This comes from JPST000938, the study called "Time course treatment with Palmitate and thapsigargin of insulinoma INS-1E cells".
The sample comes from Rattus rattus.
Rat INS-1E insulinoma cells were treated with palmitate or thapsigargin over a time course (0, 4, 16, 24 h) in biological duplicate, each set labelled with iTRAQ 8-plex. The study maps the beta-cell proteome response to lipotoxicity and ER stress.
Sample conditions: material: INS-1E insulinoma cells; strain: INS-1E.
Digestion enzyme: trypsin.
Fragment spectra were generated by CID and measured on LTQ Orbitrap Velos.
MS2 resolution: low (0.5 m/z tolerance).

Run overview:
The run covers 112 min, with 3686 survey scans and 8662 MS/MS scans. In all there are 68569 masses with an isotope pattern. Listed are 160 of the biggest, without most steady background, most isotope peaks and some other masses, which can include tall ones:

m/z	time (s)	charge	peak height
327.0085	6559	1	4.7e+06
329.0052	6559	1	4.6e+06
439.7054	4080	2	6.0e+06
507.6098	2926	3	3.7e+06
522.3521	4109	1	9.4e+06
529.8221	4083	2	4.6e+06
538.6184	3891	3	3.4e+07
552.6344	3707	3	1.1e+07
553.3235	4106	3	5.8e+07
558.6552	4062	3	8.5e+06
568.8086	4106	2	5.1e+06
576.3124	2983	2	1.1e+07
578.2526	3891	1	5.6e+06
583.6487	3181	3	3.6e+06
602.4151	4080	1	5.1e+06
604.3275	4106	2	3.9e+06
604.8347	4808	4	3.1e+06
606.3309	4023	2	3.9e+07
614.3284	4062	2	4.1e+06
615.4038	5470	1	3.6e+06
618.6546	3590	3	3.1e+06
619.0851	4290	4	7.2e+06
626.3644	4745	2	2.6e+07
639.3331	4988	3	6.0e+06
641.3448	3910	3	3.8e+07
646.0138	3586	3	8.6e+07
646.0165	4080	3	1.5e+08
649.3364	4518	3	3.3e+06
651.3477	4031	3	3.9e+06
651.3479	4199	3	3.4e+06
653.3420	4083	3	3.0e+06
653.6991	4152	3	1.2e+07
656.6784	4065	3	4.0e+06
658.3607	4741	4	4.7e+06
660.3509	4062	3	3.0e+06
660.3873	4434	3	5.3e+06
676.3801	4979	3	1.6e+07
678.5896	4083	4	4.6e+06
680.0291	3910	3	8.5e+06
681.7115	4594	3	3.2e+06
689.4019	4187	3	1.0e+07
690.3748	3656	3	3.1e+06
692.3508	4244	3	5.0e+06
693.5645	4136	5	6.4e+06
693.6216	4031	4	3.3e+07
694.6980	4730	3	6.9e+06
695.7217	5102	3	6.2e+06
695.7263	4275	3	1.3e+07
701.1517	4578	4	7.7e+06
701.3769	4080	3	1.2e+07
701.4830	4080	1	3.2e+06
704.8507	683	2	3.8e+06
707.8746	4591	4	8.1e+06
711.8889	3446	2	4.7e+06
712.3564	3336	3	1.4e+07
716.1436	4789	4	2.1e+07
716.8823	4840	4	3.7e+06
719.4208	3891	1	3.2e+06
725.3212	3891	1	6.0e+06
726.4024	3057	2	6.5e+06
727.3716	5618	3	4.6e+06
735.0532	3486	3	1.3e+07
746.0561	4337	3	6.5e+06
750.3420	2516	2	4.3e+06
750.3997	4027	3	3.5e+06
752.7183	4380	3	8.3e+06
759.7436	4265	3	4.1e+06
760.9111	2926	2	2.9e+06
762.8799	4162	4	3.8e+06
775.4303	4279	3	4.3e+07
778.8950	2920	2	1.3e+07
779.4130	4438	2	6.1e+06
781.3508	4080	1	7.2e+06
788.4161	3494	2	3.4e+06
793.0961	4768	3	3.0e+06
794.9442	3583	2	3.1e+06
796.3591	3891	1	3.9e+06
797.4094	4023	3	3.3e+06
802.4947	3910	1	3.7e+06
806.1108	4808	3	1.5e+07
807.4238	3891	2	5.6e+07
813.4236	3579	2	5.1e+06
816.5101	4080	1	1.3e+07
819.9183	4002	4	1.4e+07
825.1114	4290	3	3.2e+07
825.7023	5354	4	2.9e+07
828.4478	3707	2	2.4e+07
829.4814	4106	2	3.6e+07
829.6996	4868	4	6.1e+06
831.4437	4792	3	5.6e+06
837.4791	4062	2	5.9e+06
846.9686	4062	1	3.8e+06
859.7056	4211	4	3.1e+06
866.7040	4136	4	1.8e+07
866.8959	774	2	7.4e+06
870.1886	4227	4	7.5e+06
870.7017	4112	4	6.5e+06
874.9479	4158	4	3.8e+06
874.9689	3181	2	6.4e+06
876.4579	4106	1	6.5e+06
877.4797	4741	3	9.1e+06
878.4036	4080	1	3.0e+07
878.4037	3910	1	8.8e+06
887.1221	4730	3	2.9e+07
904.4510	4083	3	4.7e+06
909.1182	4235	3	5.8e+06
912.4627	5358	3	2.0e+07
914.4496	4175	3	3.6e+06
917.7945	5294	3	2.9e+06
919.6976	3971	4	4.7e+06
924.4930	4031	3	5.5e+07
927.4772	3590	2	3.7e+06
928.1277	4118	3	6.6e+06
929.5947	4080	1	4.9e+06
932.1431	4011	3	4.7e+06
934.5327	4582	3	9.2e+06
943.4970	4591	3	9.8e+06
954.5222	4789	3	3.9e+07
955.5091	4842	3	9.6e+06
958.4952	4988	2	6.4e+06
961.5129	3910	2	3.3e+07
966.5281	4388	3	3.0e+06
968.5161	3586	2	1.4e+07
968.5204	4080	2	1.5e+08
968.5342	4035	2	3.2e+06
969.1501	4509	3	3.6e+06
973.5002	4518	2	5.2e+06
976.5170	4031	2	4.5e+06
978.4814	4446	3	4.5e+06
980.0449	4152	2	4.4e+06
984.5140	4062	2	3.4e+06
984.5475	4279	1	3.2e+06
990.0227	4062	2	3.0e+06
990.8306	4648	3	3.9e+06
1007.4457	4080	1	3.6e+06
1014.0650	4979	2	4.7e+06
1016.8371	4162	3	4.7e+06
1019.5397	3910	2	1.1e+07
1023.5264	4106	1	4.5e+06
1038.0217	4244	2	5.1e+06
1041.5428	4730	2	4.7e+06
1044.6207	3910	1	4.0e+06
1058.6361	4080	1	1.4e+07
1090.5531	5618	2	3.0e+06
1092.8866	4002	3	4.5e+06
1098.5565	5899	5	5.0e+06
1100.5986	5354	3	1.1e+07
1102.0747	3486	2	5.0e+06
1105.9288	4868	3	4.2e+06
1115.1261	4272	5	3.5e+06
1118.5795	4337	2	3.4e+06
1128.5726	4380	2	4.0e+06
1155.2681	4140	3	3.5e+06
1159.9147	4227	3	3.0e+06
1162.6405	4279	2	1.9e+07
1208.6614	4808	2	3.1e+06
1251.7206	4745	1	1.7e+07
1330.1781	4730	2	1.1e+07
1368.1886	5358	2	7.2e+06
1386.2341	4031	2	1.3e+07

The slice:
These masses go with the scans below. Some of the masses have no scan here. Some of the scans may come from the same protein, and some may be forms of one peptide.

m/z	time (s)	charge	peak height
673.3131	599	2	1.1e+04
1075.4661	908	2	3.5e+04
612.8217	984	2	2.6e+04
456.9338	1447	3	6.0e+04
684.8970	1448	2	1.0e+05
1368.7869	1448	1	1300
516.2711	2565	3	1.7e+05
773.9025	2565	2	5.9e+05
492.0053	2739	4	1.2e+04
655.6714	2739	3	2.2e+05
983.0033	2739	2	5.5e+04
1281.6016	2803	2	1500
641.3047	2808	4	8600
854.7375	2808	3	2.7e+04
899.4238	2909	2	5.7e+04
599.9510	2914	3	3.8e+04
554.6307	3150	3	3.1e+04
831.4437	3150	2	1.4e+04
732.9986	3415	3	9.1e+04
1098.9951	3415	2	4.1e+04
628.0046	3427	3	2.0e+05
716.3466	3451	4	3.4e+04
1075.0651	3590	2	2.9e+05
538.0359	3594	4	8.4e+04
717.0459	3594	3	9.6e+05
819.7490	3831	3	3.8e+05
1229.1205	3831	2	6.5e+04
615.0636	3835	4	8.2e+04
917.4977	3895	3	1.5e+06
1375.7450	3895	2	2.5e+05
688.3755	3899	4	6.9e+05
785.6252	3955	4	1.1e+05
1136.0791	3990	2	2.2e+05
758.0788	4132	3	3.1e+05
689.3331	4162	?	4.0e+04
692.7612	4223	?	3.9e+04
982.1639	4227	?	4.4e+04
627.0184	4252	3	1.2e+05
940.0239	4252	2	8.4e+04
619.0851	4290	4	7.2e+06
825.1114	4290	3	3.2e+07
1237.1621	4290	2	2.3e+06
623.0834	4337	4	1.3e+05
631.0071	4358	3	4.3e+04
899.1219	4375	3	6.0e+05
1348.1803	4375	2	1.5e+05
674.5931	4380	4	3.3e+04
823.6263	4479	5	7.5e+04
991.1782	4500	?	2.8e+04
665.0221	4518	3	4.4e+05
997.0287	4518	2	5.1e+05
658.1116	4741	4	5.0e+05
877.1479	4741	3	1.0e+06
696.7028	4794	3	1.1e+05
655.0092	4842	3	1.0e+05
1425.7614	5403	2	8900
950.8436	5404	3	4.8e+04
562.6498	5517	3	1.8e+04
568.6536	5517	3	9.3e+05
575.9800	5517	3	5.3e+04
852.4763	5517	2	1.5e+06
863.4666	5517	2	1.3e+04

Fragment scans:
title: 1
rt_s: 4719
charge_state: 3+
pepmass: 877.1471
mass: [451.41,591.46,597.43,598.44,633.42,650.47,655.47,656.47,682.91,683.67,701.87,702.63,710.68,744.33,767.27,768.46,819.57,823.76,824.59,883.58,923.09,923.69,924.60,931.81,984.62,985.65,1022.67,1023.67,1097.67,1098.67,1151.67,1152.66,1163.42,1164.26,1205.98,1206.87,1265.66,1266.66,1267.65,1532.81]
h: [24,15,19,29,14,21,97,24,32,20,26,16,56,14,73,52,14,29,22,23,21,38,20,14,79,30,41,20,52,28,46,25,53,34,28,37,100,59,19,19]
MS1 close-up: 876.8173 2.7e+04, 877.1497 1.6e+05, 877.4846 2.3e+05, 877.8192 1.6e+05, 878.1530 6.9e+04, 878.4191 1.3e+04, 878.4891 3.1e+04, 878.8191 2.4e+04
Hits:
1) (itraq8)-YGLADVVENPGIITDIGM(ox)K(itraq8) [firm, 99%]
Protein: F-box protein 38 (Fbxo38, D3ZIK8, Rattus norvegicus)
Peak annotations:
mz,ion
451.41,y1
598.44,y2
655.47,y3
883.58,y5
984.62,y6
1097.67,y7
682.91,y10^2+
923.69,b6
1022.67,b7
1151.67,b8
1265.66,b9
633.42,b9^2+
710.68,b11^2+
1532.81,b12
767.27,b12^2+
823.76,b13^2+
931.81,b15^2+
656.47,y3 isotope
924.60,b6 isotope
985.65,y6 isotope
1023.67,b7 isotope
1098.67,y7 isotope
1152.66,b8 isotope
1266.66,b9 isotope

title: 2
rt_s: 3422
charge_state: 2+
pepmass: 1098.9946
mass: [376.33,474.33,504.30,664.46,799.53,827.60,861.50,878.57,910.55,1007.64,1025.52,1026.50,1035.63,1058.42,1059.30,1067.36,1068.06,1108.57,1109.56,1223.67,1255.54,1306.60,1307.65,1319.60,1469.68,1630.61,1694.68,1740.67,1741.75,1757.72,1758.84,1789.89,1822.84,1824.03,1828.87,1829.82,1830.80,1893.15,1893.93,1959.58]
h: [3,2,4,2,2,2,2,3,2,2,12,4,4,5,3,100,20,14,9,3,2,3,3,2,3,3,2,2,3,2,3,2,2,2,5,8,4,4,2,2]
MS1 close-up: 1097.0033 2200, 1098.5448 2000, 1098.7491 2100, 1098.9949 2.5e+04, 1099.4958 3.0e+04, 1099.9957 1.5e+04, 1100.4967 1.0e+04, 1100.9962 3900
Hits:
1) (itraq8)-AQC(cam)YM(ox)DTEQFEEAVR [good, 90%]
Protein: DnaJ homolog subfamily C member 7 (Dnajc7, A0A0G2K435, Rattus norvegicus)
Peak annotations:
mz,ion
474.33,y4
878.57,y7
1007.64,y8
1108.57,y9
1223.67,y10
376.33,b1
664.46,b3
1319.60,b8
861.50,y7-17
799.53,a4
1109.56,y9 isotope

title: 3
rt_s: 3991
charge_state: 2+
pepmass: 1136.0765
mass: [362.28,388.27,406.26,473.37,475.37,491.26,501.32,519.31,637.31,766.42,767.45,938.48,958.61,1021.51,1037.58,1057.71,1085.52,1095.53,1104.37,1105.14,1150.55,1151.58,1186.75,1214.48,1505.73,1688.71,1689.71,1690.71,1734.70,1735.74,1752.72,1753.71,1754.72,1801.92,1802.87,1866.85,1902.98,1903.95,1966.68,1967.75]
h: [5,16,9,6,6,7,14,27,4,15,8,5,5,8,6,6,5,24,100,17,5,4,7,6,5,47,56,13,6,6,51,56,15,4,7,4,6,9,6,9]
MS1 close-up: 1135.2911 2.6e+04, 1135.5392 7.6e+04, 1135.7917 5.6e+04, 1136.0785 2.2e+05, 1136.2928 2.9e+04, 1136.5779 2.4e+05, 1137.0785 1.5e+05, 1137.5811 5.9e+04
Hits:
1) (itraq8)-TIPGTALVEM(ox)GDEYAVER [firm, 99%]
Protein: Heterogeneous nuclear ribonucleoprotein L-like (Hnrnpll, A0ABK0M262, Rattus norvegicus)
Peak annotations:
mz,ion
637.31,y5
766.42,y6
938.48,y8
1085.52,y9
1214.48,y10
1752.72,y16
406.26,b1
519.31,b2
958.61,b7
1057.71,b8
1186.75,b9
1505.73,b12
1967.75,b16
1734.70,y16-18
501.32,b2-18
491.26,a2
767.45,y6 isotope
1753.71,y16 isotope

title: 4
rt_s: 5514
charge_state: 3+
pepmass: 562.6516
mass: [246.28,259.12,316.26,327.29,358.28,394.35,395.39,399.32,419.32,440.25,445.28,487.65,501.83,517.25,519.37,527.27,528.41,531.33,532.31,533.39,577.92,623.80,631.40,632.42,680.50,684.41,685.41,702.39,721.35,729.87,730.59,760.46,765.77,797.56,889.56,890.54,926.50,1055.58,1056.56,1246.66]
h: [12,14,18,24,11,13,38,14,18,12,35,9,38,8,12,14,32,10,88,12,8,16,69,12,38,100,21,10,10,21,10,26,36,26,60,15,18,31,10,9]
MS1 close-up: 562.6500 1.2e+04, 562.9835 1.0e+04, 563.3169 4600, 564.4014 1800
Hits: unknown

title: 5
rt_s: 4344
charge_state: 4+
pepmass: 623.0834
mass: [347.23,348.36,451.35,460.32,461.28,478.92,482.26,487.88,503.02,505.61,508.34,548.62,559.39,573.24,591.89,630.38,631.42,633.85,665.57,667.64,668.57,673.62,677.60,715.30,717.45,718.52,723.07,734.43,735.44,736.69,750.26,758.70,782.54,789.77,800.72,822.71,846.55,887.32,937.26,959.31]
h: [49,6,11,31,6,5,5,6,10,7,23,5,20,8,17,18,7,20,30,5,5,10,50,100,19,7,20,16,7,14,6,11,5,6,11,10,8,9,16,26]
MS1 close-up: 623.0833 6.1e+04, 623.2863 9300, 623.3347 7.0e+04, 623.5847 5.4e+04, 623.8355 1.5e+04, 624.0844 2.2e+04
Hits: unassigned

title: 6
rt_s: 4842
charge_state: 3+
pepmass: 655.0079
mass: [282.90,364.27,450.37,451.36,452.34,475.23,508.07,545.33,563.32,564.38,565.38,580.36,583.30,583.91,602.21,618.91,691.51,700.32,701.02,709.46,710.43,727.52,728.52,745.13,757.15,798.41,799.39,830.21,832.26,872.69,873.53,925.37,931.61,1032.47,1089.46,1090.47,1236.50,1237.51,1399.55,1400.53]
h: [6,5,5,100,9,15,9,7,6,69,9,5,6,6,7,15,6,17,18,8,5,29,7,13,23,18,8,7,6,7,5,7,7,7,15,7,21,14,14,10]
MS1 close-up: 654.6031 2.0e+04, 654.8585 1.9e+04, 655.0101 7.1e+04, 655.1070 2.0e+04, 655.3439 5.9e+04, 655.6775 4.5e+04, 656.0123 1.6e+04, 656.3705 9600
Hits: none found

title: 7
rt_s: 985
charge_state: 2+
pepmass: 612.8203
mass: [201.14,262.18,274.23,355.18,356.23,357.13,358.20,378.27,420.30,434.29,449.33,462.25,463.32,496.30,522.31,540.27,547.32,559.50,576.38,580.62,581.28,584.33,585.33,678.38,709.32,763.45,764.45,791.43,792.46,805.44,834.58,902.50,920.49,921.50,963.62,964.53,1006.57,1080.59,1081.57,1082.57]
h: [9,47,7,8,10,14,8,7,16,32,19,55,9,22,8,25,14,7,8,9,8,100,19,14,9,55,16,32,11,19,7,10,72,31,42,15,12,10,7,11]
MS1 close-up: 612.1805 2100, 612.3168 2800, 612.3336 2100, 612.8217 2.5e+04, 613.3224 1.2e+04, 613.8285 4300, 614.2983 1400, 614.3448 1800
Hits:
1) (itraq8)-ELTDAESR [firm, 99%]
Protein: Transcription factor EB (Tfeb, A0A8I6ATP3, Rattus norvegicus)
Peak annotations:
mz,ion
262.18,y2
462.25,y4
678.38,y6
791.43,y7
434.29,b1
547.32,b2
763.45,b4
834.58,b5
963.62,b6
463.32,y4 isotope
764.45,b4 isotope
792.46,y7 isotope
964.53,b6 isotope

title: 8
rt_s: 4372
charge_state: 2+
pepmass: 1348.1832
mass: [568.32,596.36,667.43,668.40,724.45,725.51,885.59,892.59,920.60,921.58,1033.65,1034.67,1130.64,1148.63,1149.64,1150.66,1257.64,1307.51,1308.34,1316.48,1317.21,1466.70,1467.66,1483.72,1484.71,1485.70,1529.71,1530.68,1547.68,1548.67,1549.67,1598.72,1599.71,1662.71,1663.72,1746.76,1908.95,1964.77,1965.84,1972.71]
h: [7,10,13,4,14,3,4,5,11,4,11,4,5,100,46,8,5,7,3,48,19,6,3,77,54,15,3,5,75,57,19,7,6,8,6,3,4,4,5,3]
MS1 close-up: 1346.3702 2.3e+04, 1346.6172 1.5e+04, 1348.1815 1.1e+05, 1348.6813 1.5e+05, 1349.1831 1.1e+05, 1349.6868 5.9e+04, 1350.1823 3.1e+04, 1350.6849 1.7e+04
Hits:
1) (itraq8)-SGFAGPVIDPENEELM(ox)LNISSR [good, 90%]
Protein: A-kinase anchoring protein 9 (Akap9, A0A0G2K548, Rattus norvegicus)
Peak annotations:
mz,ion
1547.68,y13
1662.71,y14
596.36,b3
667.43,b4
724.45,b5
920.60,b7
1033.65,b8
1148.63,b9
1746.76,b14
1529.71,y13-18
1530.68,y13-17
1130.64,b9-18
568.32,a3
892.59,a7
668.40,b4 isotope
725.51,b5 isotope
921.58,b7 isotope
1034.67,b8 isotope
1149.64,b9 isotope
1548.67,y13 isotope
1663.72,y14 isotope

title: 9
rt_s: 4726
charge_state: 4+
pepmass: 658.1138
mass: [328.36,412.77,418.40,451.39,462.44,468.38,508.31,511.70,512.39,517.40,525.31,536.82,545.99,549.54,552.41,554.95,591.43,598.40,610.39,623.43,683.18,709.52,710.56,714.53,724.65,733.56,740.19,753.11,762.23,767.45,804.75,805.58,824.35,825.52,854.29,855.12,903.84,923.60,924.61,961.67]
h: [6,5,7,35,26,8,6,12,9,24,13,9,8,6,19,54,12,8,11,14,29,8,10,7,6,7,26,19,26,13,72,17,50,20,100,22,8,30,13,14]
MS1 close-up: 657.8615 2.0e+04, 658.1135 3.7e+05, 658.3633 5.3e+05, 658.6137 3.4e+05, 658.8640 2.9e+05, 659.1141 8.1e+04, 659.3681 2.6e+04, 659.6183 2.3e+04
The same neutral mass as scan 1, at another charge and at about the same time. The peaks in common include scan 1's b6, b11^2+, y1, y2 and y10^2+.
Hits:
1) (itraq8)-YGLADVVENPGIITDIGM(ox)K(itraq8) [firm, 99%]
Protein: F-box protein 38 (Fbxo38, D3ZIK8, Rattus norvegicus)
Peak annotations:
mz,ion
451.39,y1
598.40,y2
328.36,y3^2+
549.54,y7^2+
683.18,y10^2+
740.19,y11^2+
804.75,y12^2+
854.29,y13^2+
903.84,y14^2+
468.38,b1
525.31,b2
709.52,b4
824.35,b5
412.77,b5^2+
923.60,b6
710.56,b11^2+
610.39,a3
825.52,b5 isotope
924.61,b6 isotope

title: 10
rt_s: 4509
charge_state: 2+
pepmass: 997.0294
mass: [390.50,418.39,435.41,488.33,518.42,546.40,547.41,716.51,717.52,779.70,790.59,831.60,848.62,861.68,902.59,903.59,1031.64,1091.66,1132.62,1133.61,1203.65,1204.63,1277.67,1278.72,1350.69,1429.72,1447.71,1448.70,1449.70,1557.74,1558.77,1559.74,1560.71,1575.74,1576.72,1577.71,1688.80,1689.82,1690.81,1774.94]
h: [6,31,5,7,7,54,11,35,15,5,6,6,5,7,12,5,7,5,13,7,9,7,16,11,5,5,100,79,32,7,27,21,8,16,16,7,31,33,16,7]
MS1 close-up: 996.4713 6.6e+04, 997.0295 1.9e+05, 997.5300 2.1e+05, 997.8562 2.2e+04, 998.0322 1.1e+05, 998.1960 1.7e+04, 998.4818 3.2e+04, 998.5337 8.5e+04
Hits:
1) (itraq8)-LQPFATEADVEEALR [firm, 99%]
Protein: DNA replication licensing factor MCM5 (Mcm5, A0ABK0M285, Rattus norvegicus)
Peak annotations:
mz,ion
488.33,y4
716.51,y6
831.60,y7
902.59,y8
1031.64,y9
1132.62,y10
1203.65,y11
1350.69,y12
1447.71,y13
1575.74,y14
418.39,b1
546.40,b2
790.59,b4
861.68,b5
1091.66,b7
1277.67,b9
1429.72,y13-18
1557.74,y14-18
1558.77,y14-17
1688.80,b13-17
390.50,a1
518.42,a2
547.41,b2 isotope
717.52,y6 isotope
903.59,y8 isotope
1133.61,y10 isotope
1204.63,y11 isotope
1278.72,b9 isotope
1448.70,y13 isotope
1559.74,y14-17 isotope
1576.72,y14 isotope
1689.82,b13-17 isotope

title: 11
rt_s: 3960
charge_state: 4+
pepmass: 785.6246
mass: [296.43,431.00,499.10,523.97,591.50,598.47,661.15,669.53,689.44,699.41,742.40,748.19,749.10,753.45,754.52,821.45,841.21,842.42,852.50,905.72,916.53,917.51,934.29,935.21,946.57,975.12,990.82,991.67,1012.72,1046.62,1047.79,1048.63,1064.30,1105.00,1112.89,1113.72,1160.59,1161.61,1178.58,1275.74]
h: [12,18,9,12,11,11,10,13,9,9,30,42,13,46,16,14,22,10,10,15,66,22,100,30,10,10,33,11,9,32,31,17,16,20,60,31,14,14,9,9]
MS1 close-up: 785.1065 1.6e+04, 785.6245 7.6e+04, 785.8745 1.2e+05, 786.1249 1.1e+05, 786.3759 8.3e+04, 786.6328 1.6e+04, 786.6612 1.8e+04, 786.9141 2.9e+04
Hits:
1) (itraq8)-DGM(ox)EYPFIGEGEPHVDGEPGDLRFR [firm, 99%]
Protein: DnaJ homolog subfamily B member 11 (Dnajb11, Q6TUG0, Rattus norvegicus)
Peak annotations:
mz,ion
591.50,y4
296.43,y4^2+
431.00,y7^2+
1046.62,y9
523.97,y9^2+
1161.61,y10
699.41,y12^2+
748.19,y13^2+
499.10,y13^3+
841.21,y15^2+
905.72,y16^2+
934.29,y17^2+
990.82,y18^2+
1064.30,y19^2+
1112.89,y20^2+
742.40,y20^3+
753.45,b4
916.53,b5
1160.59,b7
689.44,y5-17
754.52,b4 isotope
917.51,b5 isotope

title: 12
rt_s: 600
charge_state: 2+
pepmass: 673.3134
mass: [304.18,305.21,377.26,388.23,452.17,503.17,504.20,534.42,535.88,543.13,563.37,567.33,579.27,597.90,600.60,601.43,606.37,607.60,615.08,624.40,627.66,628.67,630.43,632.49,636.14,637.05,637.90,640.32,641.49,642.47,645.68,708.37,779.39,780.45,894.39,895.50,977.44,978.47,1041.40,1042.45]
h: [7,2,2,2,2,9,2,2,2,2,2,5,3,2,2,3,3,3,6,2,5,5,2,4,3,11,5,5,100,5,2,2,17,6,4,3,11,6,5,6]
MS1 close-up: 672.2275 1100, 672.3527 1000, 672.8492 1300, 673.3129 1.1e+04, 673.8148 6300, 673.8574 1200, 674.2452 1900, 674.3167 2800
Hits:
1) (itraq8)-M(ox)DASSTEER [good, 90%]
Protein: Secretagogin (Scgn, F1LN07, Rattus norvegicus)
Peak annotations:
mz,ion
304.18,y2
708.37,y6
779.39,y7
894.39,y8
567.33,b2
1042.45,b7
780.45,y7 isotope

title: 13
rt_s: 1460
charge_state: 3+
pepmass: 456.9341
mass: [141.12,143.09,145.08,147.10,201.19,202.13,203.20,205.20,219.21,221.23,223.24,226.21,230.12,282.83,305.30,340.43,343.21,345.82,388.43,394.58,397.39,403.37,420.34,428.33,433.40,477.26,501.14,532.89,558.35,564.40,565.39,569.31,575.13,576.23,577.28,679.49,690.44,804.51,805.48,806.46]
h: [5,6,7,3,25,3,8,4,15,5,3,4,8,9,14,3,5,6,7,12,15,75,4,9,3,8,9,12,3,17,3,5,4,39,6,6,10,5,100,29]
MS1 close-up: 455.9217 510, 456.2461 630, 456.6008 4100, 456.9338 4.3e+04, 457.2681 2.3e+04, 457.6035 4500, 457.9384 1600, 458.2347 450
Hits:
1) (itraq8)-DGVNDIK(itraq8) [firm, 99%]
Protein: cAMP-dependent protein kinase catalytic subunit beta (Prkacb, Q05759, Rattus norvegicus)
Peak annotations:
mz,ion
226.21,y1^2+
564.40,y2
282.83,y2^2+
679.49,y3
340.43,y3^2+
397.39,y4^2+
420.34,b1
477.26,b2
576.23,b3
690.44,b4
345.82,b4^2+
805.48,b5
403.37,b5^2+
433.40,y1-18
558.35,b3-18
565.39,y2 isotope
577.28,b3 isotope
806.46,b5 isotope

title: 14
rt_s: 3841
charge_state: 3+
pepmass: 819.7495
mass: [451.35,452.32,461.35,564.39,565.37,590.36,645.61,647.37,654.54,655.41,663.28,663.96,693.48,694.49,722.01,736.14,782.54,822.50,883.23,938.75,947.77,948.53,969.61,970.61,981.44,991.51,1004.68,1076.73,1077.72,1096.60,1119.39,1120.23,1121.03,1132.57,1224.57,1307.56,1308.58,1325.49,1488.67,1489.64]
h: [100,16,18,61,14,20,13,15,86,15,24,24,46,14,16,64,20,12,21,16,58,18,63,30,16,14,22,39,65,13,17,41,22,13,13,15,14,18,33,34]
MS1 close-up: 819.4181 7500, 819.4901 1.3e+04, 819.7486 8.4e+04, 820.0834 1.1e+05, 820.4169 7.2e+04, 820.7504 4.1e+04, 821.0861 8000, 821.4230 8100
Hits:
1) (itraq8)-GVEGYGNDQTYFEEIK(itraq8) [firm, 99%]
Protein: SPT6 homolog, histone chaperone and transcription elongation factor (Supt6h, F1LR36, Rattus norvegicus)
Peak annotations:
mz,ion
451.35,y1
564.39,y2
693.48,y3
822.50,y4
969.61,y5
1132.57,y6
461.35,b2
590.36,b3
647.37,b4
981.44,b7
1096.60,b8
1224.57,b9
663.28,b10^2+
1488.67,b11
883.23,b13^2+
947.77,b14^2+
654.54,b10-18^2+
736.14,b11-18^2+
782.54,a5
452.32,y1 isotope
565.37,y2 isotope
694.49,y3 isotope
970.61,y5 isotope
1489.64,b11 isotope

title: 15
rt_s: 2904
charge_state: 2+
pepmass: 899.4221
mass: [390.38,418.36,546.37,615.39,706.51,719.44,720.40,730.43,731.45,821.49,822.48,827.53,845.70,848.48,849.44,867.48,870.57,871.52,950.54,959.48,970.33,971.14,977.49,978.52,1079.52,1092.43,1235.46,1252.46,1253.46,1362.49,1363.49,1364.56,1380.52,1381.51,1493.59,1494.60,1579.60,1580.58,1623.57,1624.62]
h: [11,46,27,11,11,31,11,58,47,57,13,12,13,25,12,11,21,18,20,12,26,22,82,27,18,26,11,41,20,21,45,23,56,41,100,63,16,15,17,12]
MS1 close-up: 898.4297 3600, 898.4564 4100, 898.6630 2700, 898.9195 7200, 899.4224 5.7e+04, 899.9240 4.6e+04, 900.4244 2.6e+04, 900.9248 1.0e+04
Hits:
1) (itraq8)-LQC(cam)DEEC(cam)AALER [firm, 99%]
Protein: Nuclear transcription factor, X-box binding 1 (Nfx1, A0ABK0M1C8, Rattus norvegicus)
Peak annotations:
mz,ion
719.44,y6
848.48,y7
977.49,y8
1092.43,y9
1252.46,y10
1380.52,y11
418.36,b1
546.37,b2
706.51,b3
821.49,b4
950.54,b5
1079.52,b6
1623.57,b11
959.48,y8-18
1235.46,y10-17
1362.49,y11-18
390.38,a1
1363.49,b9-18 or y11-17
720.40,y6 isotope
822.48,b4 isotope
849.44,y7 isotope
978.52,y8 isotope
1253.46,y10 isotope
1381.51,y11 isotope
1624.62,b11 isotope

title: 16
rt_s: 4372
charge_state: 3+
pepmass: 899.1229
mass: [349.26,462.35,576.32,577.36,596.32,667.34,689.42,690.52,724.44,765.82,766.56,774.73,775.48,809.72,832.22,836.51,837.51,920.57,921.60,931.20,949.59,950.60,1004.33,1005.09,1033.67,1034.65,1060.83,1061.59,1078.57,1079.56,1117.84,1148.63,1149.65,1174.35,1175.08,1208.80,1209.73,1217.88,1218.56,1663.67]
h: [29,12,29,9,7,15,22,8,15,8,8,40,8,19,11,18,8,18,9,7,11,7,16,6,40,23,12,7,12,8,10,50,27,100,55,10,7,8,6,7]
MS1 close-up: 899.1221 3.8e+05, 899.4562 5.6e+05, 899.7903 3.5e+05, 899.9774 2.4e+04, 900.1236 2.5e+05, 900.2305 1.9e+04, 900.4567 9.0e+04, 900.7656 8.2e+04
The same neutral mass as scan 8, at another charge and at about the same time. Shared peaks include that scan's b3, b4, b5, b7, b8 and b9.
Hits:
1) (itraq8)-SGFAGPVIDPENEELM(ox)LNISSR [firm, 99%]
Protein: A-kinase anchoring protein 9 (Akap9, A0A0G2K548, Rattus norvegicus)
Peak annotations:
mz,ion
349.26,y3
462.35,y4
576.32,y5
689.42,y6
836.51,y7
949.59,y8
1078.57,y9
774.73,y13^2+
832.22,y14^2+
596.32,b3
667.34,b4
724.44,b5
920.57,b7
1033.67,b8
1148.63,b9
809.72,b13^2+
1004.33,b16^2+
1060.83,b17^2+
1117.84,b18^2+
1174.35,b19^2+
1217.88,b20^2+
1208.80,b20-18^2+
577.36,y5 isotope
690.52,y6 isotope
837.51,y7 isotope
921.60,b7 isotope
950.60,y8 isotope
1034.65,b8 isotope
1079.56,y9 isotope
1149.65,b9 isotope

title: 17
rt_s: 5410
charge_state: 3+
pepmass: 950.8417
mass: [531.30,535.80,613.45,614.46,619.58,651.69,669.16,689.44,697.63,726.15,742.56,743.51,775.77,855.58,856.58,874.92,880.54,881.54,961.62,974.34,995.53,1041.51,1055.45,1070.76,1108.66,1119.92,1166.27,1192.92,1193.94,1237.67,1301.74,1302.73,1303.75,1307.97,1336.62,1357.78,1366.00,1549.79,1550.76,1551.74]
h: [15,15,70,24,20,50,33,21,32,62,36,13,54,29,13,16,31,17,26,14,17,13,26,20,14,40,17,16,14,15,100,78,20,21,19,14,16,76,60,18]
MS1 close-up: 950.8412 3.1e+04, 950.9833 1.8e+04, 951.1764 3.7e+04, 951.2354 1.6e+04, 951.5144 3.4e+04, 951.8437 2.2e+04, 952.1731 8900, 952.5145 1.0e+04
Hits:
1) (itraq8)-NNIDSIFEVGGVPYSVLEPVLER [good, 90%]
Protein: Elongin-A (Eloa, Q63187, Rattus norvegicus)
Peak annotations:
mz,ion
613.45,y5
742.56,y6
855.58,y7
1301.74,y11
651.69,y11^2+
961.62,b6
1108.66,b7
1237.67,b8
619.58,b8^2+
669.16,b9^2+
697.63,b10^2+
726.15,b11^2+
1549.79,b12
775.77,b12^2+
1055.45,b17^2+
1119.92,b18^2+
614.46,y5 isotope
856.58,y7 isotope
1302.73,y11 isotope
1550.76,b12 isotope

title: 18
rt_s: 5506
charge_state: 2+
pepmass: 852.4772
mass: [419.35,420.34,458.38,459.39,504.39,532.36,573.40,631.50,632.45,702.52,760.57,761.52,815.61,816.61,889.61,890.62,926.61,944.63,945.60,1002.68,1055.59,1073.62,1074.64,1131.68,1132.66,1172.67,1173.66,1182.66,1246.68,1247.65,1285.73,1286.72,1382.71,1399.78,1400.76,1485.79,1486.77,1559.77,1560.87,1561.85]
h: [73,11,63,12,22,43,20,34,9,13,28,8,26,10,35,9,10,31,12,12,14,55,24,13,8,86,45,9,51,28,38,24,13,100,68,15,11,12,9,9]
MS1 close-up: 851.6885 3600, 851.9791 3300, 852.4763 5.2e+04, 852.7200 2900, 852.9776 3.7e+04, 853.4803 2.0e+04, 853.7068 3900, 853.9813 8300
Hits:
1) (itraq8)-NIVEEIEDLVAR [firm, 99%]
Protein: Dolichyl-diphosphooligosaccharide--protein glycosyltransferase subunit 2 (Rpn2, P25235, Rattus norvegicus)
Peak annotations:
mz,ion
458.38,y4
573.40,y5
702.52,y6
815.61,y7
944.63,y8
1073.62,y9
1172.67,y10
1285.73,y11
419.35,b1
532.36,b2
631.50,b3
760.57,b4
889.61,b5
1002.68,b6
1131.68,b7
1246.68,b8
926.61,y8-18
1055.59,y9-18
504.39,a2
420.34,b1 isotope
459.39,y4 isotope
632.45,b3 isotope
761.52,b4 isotope
816.61,y7 isotope
890.62,b5 isotope
945.60,y8 isotope
1074.64,y9 isotope
1132.66,b7 isotope
1173.66,y10 isotope
1247.65,b8 isotope
1286.72,y11 isotope

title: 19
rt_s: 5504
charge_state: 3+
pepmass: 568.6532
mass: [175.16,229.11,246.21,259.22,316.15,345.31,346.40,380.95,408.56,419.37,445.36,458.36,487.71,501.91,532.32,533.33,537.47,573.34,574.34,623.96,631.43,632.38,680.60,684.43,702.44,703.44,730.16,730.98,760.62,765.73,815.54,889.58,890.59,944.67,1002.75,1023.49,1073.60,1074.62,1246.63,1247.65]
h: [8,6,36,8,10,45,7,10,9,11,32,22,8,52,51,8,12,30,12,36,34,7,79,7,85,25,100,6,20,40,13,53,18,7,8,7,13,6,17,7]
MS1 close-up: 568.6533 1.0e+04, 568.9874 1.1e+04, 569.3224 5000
The same neutral mass as scan 18, at another charge and at about the same time. Shared peaks include scan 18's b6, b8, y4, y5, y6, y7, y8 and y9.
Hits:
1) (itraq8)-NIVEEIEDLVAR [firm, 99%]
Protein: Dolichyl-diphosphooligosaccharide--protein glycosyltransferase subunit 2 (Rpn2, P25235, Rattus norvegicus)
Peak annotations:
mz,ion
175.16,y1
246.21,y2
345.31,y3
458.36,y4
573.34,y5
702.44,y6
815.54,y7
408.56,y7^2+
944.67,y8
1073.60,y9
537.47,y9^2+
419.37,b1
532.32,b2
631.43,b3
760.62,b4
380.95,b4^2+
889.58,b5
445.36,b5^2+
1002.75,b6
501.91,b6^2+
1246.63,b8
623.96,b8^2+
680.60,b9^2+
730.16,b10^2+
765.73,b11^2+
229.11,y2-17
684.43,y6-18
533.33,b2 isotope
574.34,y5 isotope
632.38,b3 isotope
703.44,y6 isotope
890.59,b5 isotope
1074.62,y9 isotope
1247.65,b8 isotope

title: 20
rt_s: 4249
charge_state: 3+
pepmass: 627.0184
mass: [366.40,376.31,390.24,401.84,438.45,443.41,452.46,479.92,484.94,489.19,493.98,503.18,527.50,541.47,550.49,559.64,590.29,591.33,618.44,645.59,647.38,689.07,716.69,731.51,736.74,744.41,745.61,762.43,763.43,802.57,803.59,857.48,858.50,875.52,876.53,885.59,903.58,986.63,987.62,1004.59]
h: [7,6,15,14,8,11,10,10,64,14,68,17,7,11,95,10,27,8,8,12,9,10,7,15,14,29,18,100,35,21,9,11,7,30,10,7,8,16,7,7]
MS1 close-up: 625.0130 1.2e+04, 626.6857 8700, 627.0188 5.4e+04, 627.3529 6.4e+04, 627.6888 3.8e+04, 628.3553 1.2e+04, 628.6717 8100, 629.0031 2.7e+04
Hits:
1) (itraq8)-AIELATTLDGSLTNR [firm, 99%]
Protein: N(alpha)-acetyltransferase 15, NatA auxiliary subunit (Naa15, D3ZD89, Rattus norvegicus)
Peak annotations:
mz,ion
390.24,y3
590.29,y5
647.38,y6
762.43,y7
875.52,y8
438.45,y8^2+
376.31,b1
618.44,b3
731.51,b4
366.40,b4^2+
802.57,b5
903.58,b6
452.46,b6^2+
1004.59,b7
559.64,b8^2+
645.59,b10^2+
689.07,b11^2+
857.48,y8-18
479.92,y9-18^2+
885.59,b6-18
986.63,b7-18
493.98,b7-18^2+
550.49,b8-18^2+
503.18,y4 or b7^2+
591.33,y5 isotope
763.43,y7 isotope
803.59,b5 isotope
876.53,y8 isotope
987.62,b7-18 isotope

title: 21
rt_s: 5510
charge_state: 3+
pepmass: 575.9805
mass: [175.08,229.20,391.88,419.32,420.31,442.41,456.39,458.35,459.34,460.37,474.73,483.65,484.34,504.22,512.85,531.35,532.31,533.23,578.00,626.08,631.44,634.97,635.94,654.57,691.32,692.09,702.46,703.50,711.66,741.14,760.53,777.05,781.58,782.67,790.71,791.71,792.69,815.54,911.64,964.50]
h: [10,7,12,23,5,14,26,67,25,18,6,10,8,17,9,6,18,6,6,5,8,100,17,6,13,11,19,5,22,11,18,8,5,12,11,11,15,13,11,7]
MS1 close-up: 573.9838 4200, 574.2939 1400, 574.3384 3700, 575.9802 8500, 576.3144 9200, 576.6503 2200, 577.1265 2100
Relative to scan 18, the neutral mass is about 21.98 Da heavier. Recurring here: that scan's b1, b2, b3, y4, y6 and y7. Shifted by that mass: that scan's b4 to 782.67, b5 to 911.64.
Hits:
1) (itraq8)-NIVEEIEDLVAR plus a sodium ion in place of a proton (+21.982 Da), site not determined [good, 90%]
Protein: Dolichyl-diphosphooligosaccharide--protein glycosyltransferase subunit 2 (Rpn2, P25235, Rattus norvegicus)
Peak annotations:
mz,ion
175.08,y1
458.35,y4
702.46,y6
815.54,y7
654.57,y11^2+
419.32,b1
532.31,b2
631.44,b3
782.67,b4
911.64,b5
512.85,b6^2+
634.97,b8^2+
691.32,b9^2+
741.14,b10^2+
229.20,y2-17
626.08,b8-18^2+
420.31,b1 isotope
459.34,y4 isotope
533.23,b2 isotope
703.50,y6 isotope

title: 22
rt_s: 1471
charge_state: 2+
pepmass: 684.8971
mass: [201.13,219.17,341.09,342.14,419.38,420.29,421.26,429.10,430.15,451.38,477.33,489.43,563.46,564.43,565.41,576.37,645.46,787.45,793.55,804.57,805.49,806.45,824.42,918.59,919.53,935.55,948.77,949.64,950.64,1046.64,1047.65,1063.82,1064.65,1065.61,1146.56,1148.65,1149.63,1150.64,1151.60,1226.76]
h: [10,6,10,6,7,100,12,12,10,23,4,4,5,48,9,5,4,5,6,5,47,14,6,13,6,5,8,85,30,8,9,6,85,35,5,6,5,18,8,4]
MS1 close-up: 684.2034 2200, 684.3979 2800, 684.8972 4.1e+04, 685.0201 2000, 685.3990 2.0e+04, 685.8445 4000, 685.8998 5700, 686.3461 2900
Same neutral mass as scan 13, at another charge and at about the same time. Shared peaks include that scan's b1, b2, b3, b5 and y2.
Hits:
1) (itraq8)-DGVNDIK(itraq8) [good, 95%]
Protein: cAMP-dependent protein kinase catalytic subunit beta (Prkacb, Q05759, Rattus norvegicus)
Peak annotations:
mz,ion
451.38,y1
564.43,y2
793.55,y4
949.64,y6
420.29,b1
477.33,b2
576.37,b3
805.49,b5
918.59,b6
787.45,b5-18
421.26,b1 isotope
565.41,y2 isotope
806.45,b5 isotope
919.53,b6 isotope
950.64,y6 isotope

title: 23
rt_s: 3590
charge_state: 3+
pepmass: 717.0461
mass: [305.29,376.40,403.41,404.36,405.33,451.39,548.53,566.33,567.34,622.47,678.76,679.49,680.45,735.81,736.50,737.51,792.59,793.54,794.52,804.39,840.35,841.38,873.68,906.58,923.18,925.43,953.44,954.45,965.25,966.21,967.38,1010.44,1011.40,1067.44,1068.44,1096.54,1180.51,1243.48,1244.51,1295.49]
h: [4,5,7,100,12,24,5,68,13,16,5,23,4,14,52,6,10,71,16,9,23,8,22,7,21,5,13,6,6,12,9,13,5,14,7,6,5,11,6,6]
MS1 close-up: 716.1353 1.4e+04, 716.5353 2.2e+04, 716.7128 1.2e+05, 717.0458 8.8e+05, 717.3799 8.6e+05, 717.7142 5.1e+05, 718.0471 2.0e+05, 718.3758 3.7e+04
Hits:
1) (itraq8)-VPDSTYEM(ox)IGGLDK(itraq8) [firm, 99%]
Protein: 26S proteasome regulatory subunit 8 (Psmc5, P62198, Rattus norvegicus)
Peak annotations:
mz,ion
451.39,y1
566.33,y2
679.49,y3
736.50,y4
793.54,y5
906.58,y6
873.68,y13^2+
404.36,b1
804.39,b5
1096.54,b7
1243.48,b8
622.47,b8^2+
678.76,b9^2+
735.81,b11^2+
792.59,b12^2+
376.40,a1
405.33,b1 isotope
567.34,y2 isotope
680.45,y3 isotope
737.51,y4 isotope
794.52,y5 isotope
1244.51,b8 isotope

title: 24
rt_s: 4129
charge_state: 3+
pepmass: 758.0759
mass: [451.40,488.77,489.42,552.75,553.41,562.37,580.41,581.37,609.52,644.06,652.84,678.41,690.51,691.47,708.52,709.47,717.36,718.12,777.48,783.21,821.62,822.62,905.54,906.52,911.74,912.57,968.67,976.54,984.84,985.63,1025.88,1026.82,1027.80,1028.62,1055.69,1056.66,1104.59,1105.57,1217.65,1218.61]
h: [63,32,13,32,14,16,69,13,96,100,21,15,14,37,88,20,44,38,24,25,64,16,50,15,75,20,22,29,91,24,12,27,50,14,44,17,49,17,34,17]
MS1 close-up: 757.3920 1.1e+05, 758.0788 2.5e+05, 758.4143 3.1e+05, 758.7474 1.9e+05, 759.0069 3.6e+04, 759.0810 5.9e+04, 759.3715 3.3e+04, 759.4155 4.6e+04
Hits:
1) (itraq8)-EEDVQAQISFLQEK(itraq8) [firm, 99%]
Protein: A-kinase anchoring protein 9 (Akap9, A0A0G2K548, Rattus norvegicus)
Peak annotations:
mz,ion
451.40,y1
580.41,y2
708.52,y3
821.62,y4
968.67,y5
1055.69,y6
678.41,b3
777.48,b4
905.54,b5
976.54,b6
1104.59,b7
552.75,b7^2+
1217.65,b8
609.52,b8^2+
652.84,b9^2+
783.21,b11^2+
911.74,b13^2+
562.37,y2-18
690.51,y3-18
644.06,b9-18^2+
581.37,y2 isotope
709.47,y3 isotope
822.62,y4 isotope
906.52,b5 isotope
1056.66,y6 isotope
1105.57,b7 isotope
1218.61,b8 isotope

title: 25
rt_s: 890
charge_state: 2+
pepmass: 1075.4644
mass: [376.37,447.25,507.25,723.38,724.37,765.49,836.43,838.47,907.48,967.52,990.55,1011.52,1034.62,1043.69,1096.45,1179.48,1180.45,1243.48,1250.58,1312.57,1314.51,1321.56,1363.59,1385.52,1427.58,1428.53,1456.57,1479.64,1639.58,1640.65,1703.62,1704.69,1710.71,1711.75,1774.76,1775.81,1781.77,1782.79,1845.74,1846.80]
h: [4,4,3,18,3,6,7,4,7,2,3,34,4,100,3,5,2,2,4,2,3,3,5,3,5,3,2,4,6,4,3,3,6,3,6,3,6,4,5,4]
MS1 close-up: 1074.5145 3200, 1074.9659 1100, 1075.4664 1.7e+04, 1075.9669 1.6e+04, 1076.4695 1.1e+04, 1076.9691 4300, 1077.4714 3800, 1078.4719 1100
Hits:
1) (itraq8)-AAC(cam)SAAAM(ox)EEDSEASSSR [firm, 99%]
Protein: Ubiquitin-protein ligase E3A (Ube3a, A0ABK0L068, Rattus norvegicus)
Peak annotations:
mz,ion
507.25,y5
723.38,y7
838.47,y8
967.52,y9
1096.45,y10
1243.48,y11
1314.51,y12
1385.52,y13
1456.57,y14
1703.62,y16
1774.76,y17
376.37,b1
447.25,b2
765.49,b5
836.43,b6
907.48,b7
1312.57,b10
1427.58,b11
724.37,y7 isotope
1428.53,b11 isotope
1704.69,y16 isotope
1775.81,y17 isotope

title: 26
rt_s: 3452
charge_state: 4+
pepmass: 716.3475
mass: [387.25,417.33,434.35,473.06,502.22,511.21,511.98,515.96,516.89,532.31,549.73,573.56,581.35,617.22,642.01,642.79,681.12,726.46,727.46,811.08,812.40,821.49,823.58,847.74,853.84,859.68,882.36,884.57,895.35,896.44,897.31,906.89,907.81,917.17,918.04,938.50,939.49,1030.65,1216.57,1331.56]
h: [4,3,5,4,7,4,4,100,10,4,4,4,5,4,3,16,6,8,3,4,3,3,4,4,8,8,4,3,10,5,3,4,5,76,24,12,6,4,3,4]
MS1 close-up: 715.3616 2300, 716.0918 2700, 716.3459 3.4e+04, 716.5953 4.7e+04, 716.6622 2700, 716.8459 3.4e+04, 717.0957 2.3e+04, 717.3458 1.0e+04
Hits:
1) (itraq8)-EFLEDYDDDRDDPK(itraq8)YYR [firm, 99%]
Protein: RNA-binding protein 25 (Rbm25, A0A8I6GMR5, Rattus norvegicus)
Peak annotations:
mz,ion
1030.65,y5
515.96,y5^2+
573.56,y6^2+
642.79,y12^3+
434.35,b1
581.35,b2
823.58,b4
938.50,b5
1216.57,b7
1331.56,b8
859.68,b11^2+
917.17,b12^2+
939.49,b5 isotope

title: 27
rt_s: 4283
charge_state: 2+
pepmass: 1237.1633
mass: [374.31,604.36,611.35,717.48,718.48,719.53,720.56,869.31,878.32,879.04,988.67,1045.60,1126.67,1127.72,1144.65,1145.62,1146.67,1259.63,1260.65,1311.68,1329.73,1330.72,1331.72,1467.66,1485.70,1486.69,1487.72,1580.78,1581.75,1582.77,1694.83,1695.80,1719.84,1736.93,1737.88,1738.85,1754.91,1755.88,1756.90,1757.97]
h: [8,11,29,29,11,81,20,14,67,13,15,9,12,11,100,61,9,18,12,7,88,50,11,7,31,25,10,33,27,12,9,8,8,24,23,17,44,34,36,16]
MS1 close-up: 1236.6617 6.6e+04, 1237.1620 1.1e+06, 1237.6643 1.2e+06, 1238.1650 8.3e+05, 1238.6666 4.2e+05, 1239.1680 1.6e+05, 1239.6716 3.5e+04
Hits:
1) (itraq8)-SVIDLRPEDVAQESGILGDR [good, 90%]
Protein: Synaptotagmin-like protein 4 (Sytl4, Q8VHQ7, Rattus norvegicus)
Peak annotations:
mz,ion
717.48,y7
1045.60,y10
1144.65,y11
1259.63,y12
1485.70,y14
1754.91,y16
878.32,y16^2+
604.36,b3
719.53,b4
988.67,b6
1329.73,b9
879.04,b13^2+
1126.67,y11-18
1467.66,y14-18
1736.93,y16-18
1311.68,b9-18
718.48,y7 isotope
720.56,b4 isotope
1145.62,y11 isotope
1260.65,y12 isotope
1330.72,b9 isotope
1486.69,y14 isotope
1755.88,y16 isotope

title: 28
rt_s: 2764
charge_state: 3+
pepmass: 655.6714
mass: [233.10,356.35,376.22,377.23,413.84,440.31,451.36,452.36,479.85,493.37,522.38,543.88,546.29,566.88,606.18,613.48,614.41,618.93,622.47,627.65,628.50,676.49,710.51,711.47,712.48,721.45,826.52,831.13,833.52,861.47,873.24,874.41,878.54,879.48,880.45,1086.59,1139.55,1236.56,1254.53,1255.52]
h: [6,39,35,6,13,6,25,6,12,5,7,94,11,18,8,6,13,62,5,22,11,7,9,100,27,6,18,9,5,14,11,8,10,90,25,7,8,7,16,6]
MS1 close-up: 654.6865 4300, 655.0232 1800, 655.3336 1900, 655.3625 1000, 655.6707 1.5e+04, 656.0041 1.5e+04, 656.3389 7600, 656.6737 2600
Hits:
1) (itraq8)-ATEDGTPYDPYK(itraq8) [firm, 99%]
Protein: Oxysterol-binding protein (Osbp, D4A9D8, Rattus norvegicus)
Peak annotations:
mz,ion
451.36,y1
614.41,y2
711.47,y3
356.35,y3^2+
826.52,y4
413.84,y4^2+
1086.59,y6
543.88,y6^2+
376.22,b1
721.45,b4
879.48,b6
440.31,b6^2+
1139.55,b8
1254.53,b9
627.65,b9^2+
676.49,b10^2+
861.47,b6-18
479.85,b7-18^2+
1236.56,b9-18
618.93,b9-18^2+
377.23,b1 isotope
452.36,y1 isotope
712.48,y3 isotope
880.45,b6 isotope
1255.52,b9 isotope

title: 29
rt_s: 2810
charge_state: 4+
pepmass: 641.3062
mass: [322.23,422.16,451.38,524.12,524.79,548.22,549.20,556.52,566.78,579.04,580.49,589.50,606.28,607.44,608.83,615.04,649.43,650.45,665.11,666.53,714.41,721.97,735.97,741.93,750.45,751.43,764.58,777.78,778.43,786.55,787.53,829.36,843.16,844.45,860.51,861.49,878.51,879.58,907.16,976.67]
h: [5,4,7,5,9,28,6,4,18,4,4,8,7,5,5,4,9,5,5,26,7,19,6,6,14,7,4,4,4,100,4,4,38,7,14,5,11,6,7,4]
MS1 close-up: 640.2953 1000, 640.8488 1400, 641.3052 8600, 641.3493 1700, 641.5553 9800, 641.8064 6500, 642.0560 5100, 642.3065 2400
Hits:
1) (itraq8)-EVNQHDEDGNELQTTPEFR [firm, 99%]
Protein: Protein CUSTOS (Custos, Q5I034, Rattus norvegicus)
Peak annotations:
mz,ion
322.23,y2
451.38,y3
548.22,y4
649.43,y5
750.45,y6
878.51,y7
665.11,b9^2+
721.97,b10^2+
786.55,b11^2+
843.16,b12^2+
907.16,b13^2+
860.51,y7-18
549.20,y4 isotope
751.43,y6 isotope
879.58,y7 isotope

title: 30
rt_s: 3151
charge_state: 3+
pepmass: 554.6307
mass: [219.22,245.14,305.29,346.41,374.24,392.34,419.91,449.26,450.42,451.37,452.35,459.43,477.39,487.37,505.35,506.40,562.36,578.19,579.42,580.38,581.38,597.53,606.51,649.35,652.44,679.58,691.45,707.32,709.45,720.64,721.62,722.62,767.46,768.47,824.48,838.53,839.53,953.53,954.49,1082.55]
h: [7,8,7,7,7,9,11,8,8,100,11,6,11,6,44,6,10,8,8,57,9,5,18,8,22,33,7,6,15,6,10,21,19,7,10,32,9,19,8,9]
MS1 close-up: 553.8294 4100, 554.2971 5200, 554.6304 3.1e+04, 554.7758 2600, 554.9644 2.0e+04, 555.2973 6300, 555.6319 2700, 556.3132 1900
Hits:
1) (itraq8)-SIFDADEEK(itraq8) [firm, 99%]
Protein: Nondiscriminating glutamyl-tRNA synthetase EARS2, mitochondrial (Ears2, M0RAI4, Rattus norvegicus)
Peak annotations:
mz,ion
451.37,y1
580.38,y2
709.45,y3
824.48,y4
579.42,y7^2+
392.34,b1
505.35,b2
652.44,b3
767.46,b4
838.53,b5
419.91,b5^2+
953.53,b6
1082.55,b7
606.51,b8^2+
562.36,y2-18
691.45,y3-18
487.37,b2-18
597.53,b8-18^2+
477.39,a2 or b6^2+
452.35,y1 isotope
506.40,b2 isotope
581.38,y2 isotope
768.47,b4 isotope
839.53,b5 isotope
954.49,b6 isotope

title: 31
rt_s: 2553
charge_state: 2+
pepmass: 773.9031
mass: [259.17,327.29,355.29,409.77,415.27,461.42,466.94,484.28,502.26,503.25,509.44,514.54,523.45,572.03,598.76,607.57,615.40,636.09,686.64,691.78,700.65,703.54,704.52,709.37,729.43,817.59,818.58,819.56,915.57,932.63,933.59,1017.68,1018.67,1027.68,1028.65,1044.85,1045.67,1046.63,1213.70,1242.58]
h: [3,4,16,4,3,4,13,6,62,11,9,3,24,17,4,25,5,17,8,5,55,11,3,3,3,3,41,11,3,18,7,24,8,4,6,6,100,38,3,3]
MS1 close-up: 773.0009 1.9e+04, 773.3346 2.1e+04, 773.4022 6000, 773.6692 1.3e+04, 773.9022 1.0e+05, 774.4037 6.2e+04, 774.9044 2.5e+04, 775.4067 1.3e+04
Hits:
1) (itraq8)-RIEDNLPAGEE [firm, 99%]
Protein: Trafficking protein particle complex subunit 3 (Trappc3, Q5U1Z2, Rattus norvegicus)
Peak annotations:
mz,ion
502.26,y5
615.40,y6
729.43,y7
461.42,b1
703.54,b3
818.58,b4
932.63,b5
466.94,b5^2+
1045.67,b6
523.45,b6^2+
572.03,b7^2+
1213.70,b8
607.57,b8^2+
636.09,b9^2+
700.65,b10^2+
259.17,y2-18
484.28,y5-18
686.64,b3-17
915.57,b5-17
1027.68,b6-18
1028.65,b6-17
1017.68,a6
503.25,y5 isotope
704.52,b3 isotope
819.56,b4 isotope
933.59,b5 isotope
1046.63,b6 isotope

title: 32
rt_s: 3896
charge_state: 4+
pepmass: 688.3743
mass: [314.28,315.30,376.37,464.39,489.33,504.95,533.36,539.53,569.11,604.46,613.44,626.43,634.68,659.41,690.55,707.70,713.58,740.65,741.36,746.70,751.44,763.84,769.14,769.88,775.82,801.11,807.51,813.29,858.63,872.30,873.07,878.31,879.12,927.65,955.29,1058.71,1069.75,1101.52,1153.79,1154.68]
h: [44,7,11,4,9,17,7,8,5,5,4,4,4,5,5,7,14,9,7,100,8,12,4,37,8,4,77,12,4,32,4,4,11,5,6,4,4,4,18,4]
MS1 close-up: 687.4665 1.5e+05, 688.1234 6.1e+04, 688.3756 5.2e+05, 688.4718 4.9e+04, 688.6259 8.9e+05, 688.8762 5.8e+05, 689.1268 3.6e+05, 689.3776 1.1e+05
Hits:
1) (itraq8)-ALDM(ox)QEGADQPK(itraq8)TQVSIPVV [firm, 99%]
Protein: Isoform 1 of 6-phosphofructo-2-kinase/fructose-2,6-bisphosphatase 2 (Pfkfb2, Q9JJH5-2, Rattus norvegicus) (or a close relative)
Peak annotations:
mz,ion
314.28,y3
613.44,y6
807.51,y12^2+
872.30,y14^2+
376.37,b1
489.33,b2
604.46,b3
751.44,b4
504.95,b6^2+
690.55,b10^2+
955.29,b12^2+
1069.75,b14^2+
927.65,y15-18^2+
1153.79,b16-18^2+

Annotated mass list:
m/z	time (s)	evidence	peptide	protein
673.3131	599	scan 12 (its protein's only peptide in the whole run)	(itraq8)-M(ox)DASSTEER	Scgn (rests on one peptide)
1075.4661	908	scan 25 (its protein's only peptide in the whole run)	(itraq8)-AAC(cam)SAAAM(ox)EEDSEASSSR	Ube3a (rests on one peptide)
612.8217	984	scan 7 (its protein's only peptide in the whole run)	(itraq8)-ELTDAESR	Tfeb (rests on one peptide)
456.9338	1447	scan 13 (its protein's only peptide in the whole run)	(itraq8)-DGVNDIK(itraq8)	Prkacb (rests on one peptide)
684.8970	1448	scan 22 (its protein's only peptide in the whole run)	(itraq8)-DGVNDIK(itraq8)	Prkacb (rests on one peptide)
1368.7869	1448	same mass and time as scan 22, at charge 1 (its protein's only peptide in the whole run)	(itraq8)-DGVNDIK(itraq8)	Prkacb (rests on one peptide)
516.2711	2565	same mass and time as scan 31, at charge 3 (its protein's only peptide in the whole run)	(itraq8)-RIEDNLPAGEE	Trappc3 (rests on one peptide)
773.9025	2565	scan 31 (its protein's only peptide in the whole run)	(itraq8)-RIEDNLPAGEE	Trappc3 (rests on one peptide)
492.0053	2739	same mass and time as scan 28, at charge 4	(itraq8)-ATEDGTPYDPYK(itraq8)	Osbp
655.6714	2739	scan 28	(itraq8)-ATEDGTPYDPYK(itraq8)	Osbp
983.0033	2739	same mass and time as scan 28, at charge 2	(itraq8)-ATEDGTPYDPYK(itraq8)	Osbp
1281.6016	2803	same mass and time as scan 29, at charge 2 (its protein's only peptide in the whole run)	(itraq8)-EVNQHDEDGNELQTTPEFR	Custos (rests on one peptide)
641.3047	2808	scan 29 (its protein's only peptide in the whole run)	(itraq8)-EVNQHDEDGNELQTTPEFR	Custos (rests on one peptide)
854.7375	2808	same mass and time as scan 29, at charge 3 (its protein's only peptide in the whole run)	(itraq8)-EVNQHDEDGNELQTTPEFR	Custos (rests on one peptide)
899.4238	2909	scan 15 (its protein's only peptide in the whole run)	(itraq8)-LQC(cam)DEEC(cam)AALER	Nfx1 (rests on one peptide)
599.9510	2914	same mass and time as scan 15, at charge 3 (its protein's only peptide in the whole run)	(itraq8)-LQC(cam)DEEC(cam)AALER	Nfx1 (rests on one peptide)
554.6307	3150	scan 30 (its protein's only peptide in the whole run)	(itraq8)-SIFDADEEK(itraq8)	Ears2 (rests on one peptide)
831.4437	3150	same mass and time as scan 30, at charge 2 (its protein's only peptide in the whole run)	(itraq8)-SIFDADEEK(itraq8)	Ears2 (rests on one peptide)
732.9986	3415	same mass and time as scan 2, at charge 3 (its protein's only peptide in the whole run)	(itraq8)-AQC(cam)YM(ox)DTEQFEEAVR	Dnajc7 (rests on one peptide)
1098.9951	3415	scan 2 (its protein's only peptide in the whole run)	(itraq8)-AQC(cam)YM(ox)DTEQFEEAVR	Dnajc7 (rests on one peptide)
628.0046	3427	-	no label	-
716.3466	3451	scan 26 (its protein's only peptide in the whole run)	(itraq8)-EFLEDYDDDRDDPK(itraq8)YYR	Rbm25 (rests on one peptide)
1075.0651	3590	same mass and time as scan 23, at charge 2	(itraq8)-VPDSTYEM(ox)IGGLDK(itraq8)	Psmc5
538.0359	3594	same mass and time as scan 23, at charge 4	(itraq8)-VPDSTYEM(ox)IGGLDK(itraq8)	Psmc5
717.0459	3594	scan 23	(itraq8)-VPDSTYEM(ox)IGGLDK(itraq8)	Psmc5
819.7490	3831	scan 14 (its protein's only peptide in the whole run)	(itraq8)-GVEGYGNDQTYFEEIK(itraq8)	Supt6h (rests on one peptide)
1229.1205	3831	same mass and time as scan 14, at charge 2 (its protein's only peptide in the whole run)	(itraq8)-GVEGYGNDQTYFEEIK(itraq8)	Supt6h (rests on one peptide)
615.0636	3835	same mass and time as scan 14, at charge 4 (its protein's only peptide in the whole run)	(itraq8)-GVEGYGNDQTYFEEIK(itraq8)	Supt6h (rests on one peptide)
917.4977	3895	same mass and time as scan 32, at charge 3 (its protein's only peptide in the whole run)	(itraq8)-ALDM(ox)QEGADQPK(itraq8)TQVSIPVV	Pfkfb2 (or a close relative) (rests on one peptide)
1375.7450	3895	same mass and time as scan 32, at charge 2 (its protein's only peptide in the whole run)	(itraq8)-ALDM(ox)QEGADQPK(itraq8)TQVSIPVV	Pfkfb2 (or a close relative) (rests on one peptide)
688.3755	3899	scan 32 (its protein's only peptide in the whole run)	(itraq8)-ALDM(ox)QEGADQPK(itraq8)TQVSIPVV	Pfkfb2 (or a close relative) (rests on one peptide)
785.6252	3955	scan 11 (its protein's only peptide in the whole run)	(itraq8)-DGM(ox)EYPFIGEGEPHVDGEPGDLRFR	Dnajb11 (rests on one peptide)
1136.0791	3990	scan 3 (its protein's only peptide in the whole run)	(itraq8)-TIPGTALVEM(ox)GDEYAVER	Hnrnpll (rests on one peptide)
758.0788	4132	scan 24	(itraq8)-EEDVQAQISFLQEK(itraq8)	Akap9
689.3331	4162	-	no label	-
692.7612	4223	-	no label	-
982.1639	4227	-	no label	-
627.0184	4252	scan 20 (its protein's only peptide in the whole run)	(itraq8)-AIELATTLDGSLTNR	Naa15 (rests on one peptide)
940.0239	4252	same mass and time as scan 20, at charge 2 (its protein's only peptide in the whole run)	(itraq8)-AIELATTLDGSLTNR	Naa15 (rests on one peptide)
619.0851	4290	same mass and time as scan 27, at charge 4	(itraq8)-SVIDLRPEDVAQESGILGDR	Sytl4
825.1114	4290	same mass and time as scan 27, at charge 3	(itraq8)-SVIDLRPEDVAQESGILGDR	Sytl4
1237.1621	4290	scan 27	(itraq8)-SVIDLRPEDVAQESGILGDR	Sytl4
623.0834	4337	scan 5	no label	-
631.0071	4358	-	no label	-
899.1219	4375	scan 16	(itraq8)-SGFAGPVIDPENEELM(ox)LNISSR	Akap9
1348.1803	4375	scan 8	(itraq8)-SGFAGPVIDPENEELM(ox)LNISSR	Akap9
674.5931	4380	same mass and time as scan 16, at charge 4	(itraq8)-SGFAGPVIDPENEELM(ox)LNISSR	Akap9
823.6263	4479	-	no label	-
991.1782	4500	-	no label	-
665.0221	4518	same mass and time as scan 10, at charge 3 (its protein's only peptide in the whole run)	(itraq8)-LQPFATEADVEEALR	Mcm5 (rests on one peptide)
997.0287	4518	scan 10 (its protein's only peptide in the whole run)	(itraq8)-LQPFATEADVEEALR	Mcm5 (rests on one peptide)
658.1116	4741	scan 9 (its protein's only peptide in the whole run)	(itraq8)-YGLADVVENPGIITDIGM(ox)K(itraq8)	Fbxo38 (rests on one peptide)
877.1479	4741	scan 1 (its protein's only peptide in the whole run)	(itraq8)-YGLADVVENPGIITDIGM(ox)K(itraq8)	Fbxo38 (rests on one peptide)
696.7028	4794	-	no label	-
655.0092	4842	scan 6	no label	-
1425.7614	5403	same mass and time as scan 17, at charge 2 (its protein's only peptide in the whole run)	(itraq8)-NNIDSIFEVGGVPYSVLEPVLER	Eloa (rests on one peptide)
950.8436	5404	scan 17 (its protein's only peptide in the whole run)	(itraq8)-NNIDSIFEVGGVPYSVLEPVLER	Eloa (rests on one peptide)
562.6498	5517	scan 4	no label	-
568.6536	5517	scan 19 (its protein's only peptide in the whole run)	(itraq8)-NIVEEIEDLVAR	Rpn2 (rests on one peptide)
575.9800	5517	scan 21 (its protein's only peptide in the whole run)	(itraq8)-NIVEEIEDLVAR with a sodium ion in place of a proton (+21.982 Da) (unlocalised)	Rpn2 (rests on one peptide)
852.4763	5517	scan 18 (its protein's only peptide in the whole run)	(itraq8)-NIVEEIEDLVAR	Rpn2 (rests on one peptide)
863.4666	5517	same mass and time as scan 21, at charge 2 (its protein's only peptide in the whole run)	(itraq8)-NIVEEIEDLVAR with a sodium ion in place of a proton (+21.982 Da); the site is not settled	Rpn2 (rests on one peptide)

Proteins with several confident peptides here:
- Scans 8, 16 and 24: 2 peptides of A-kinase anchoring protein 9 (Akap9, A0A0G2K548, Rattus norvegicus). These scans cover residues 271-284 and 1780-1801 of its 3847 residues.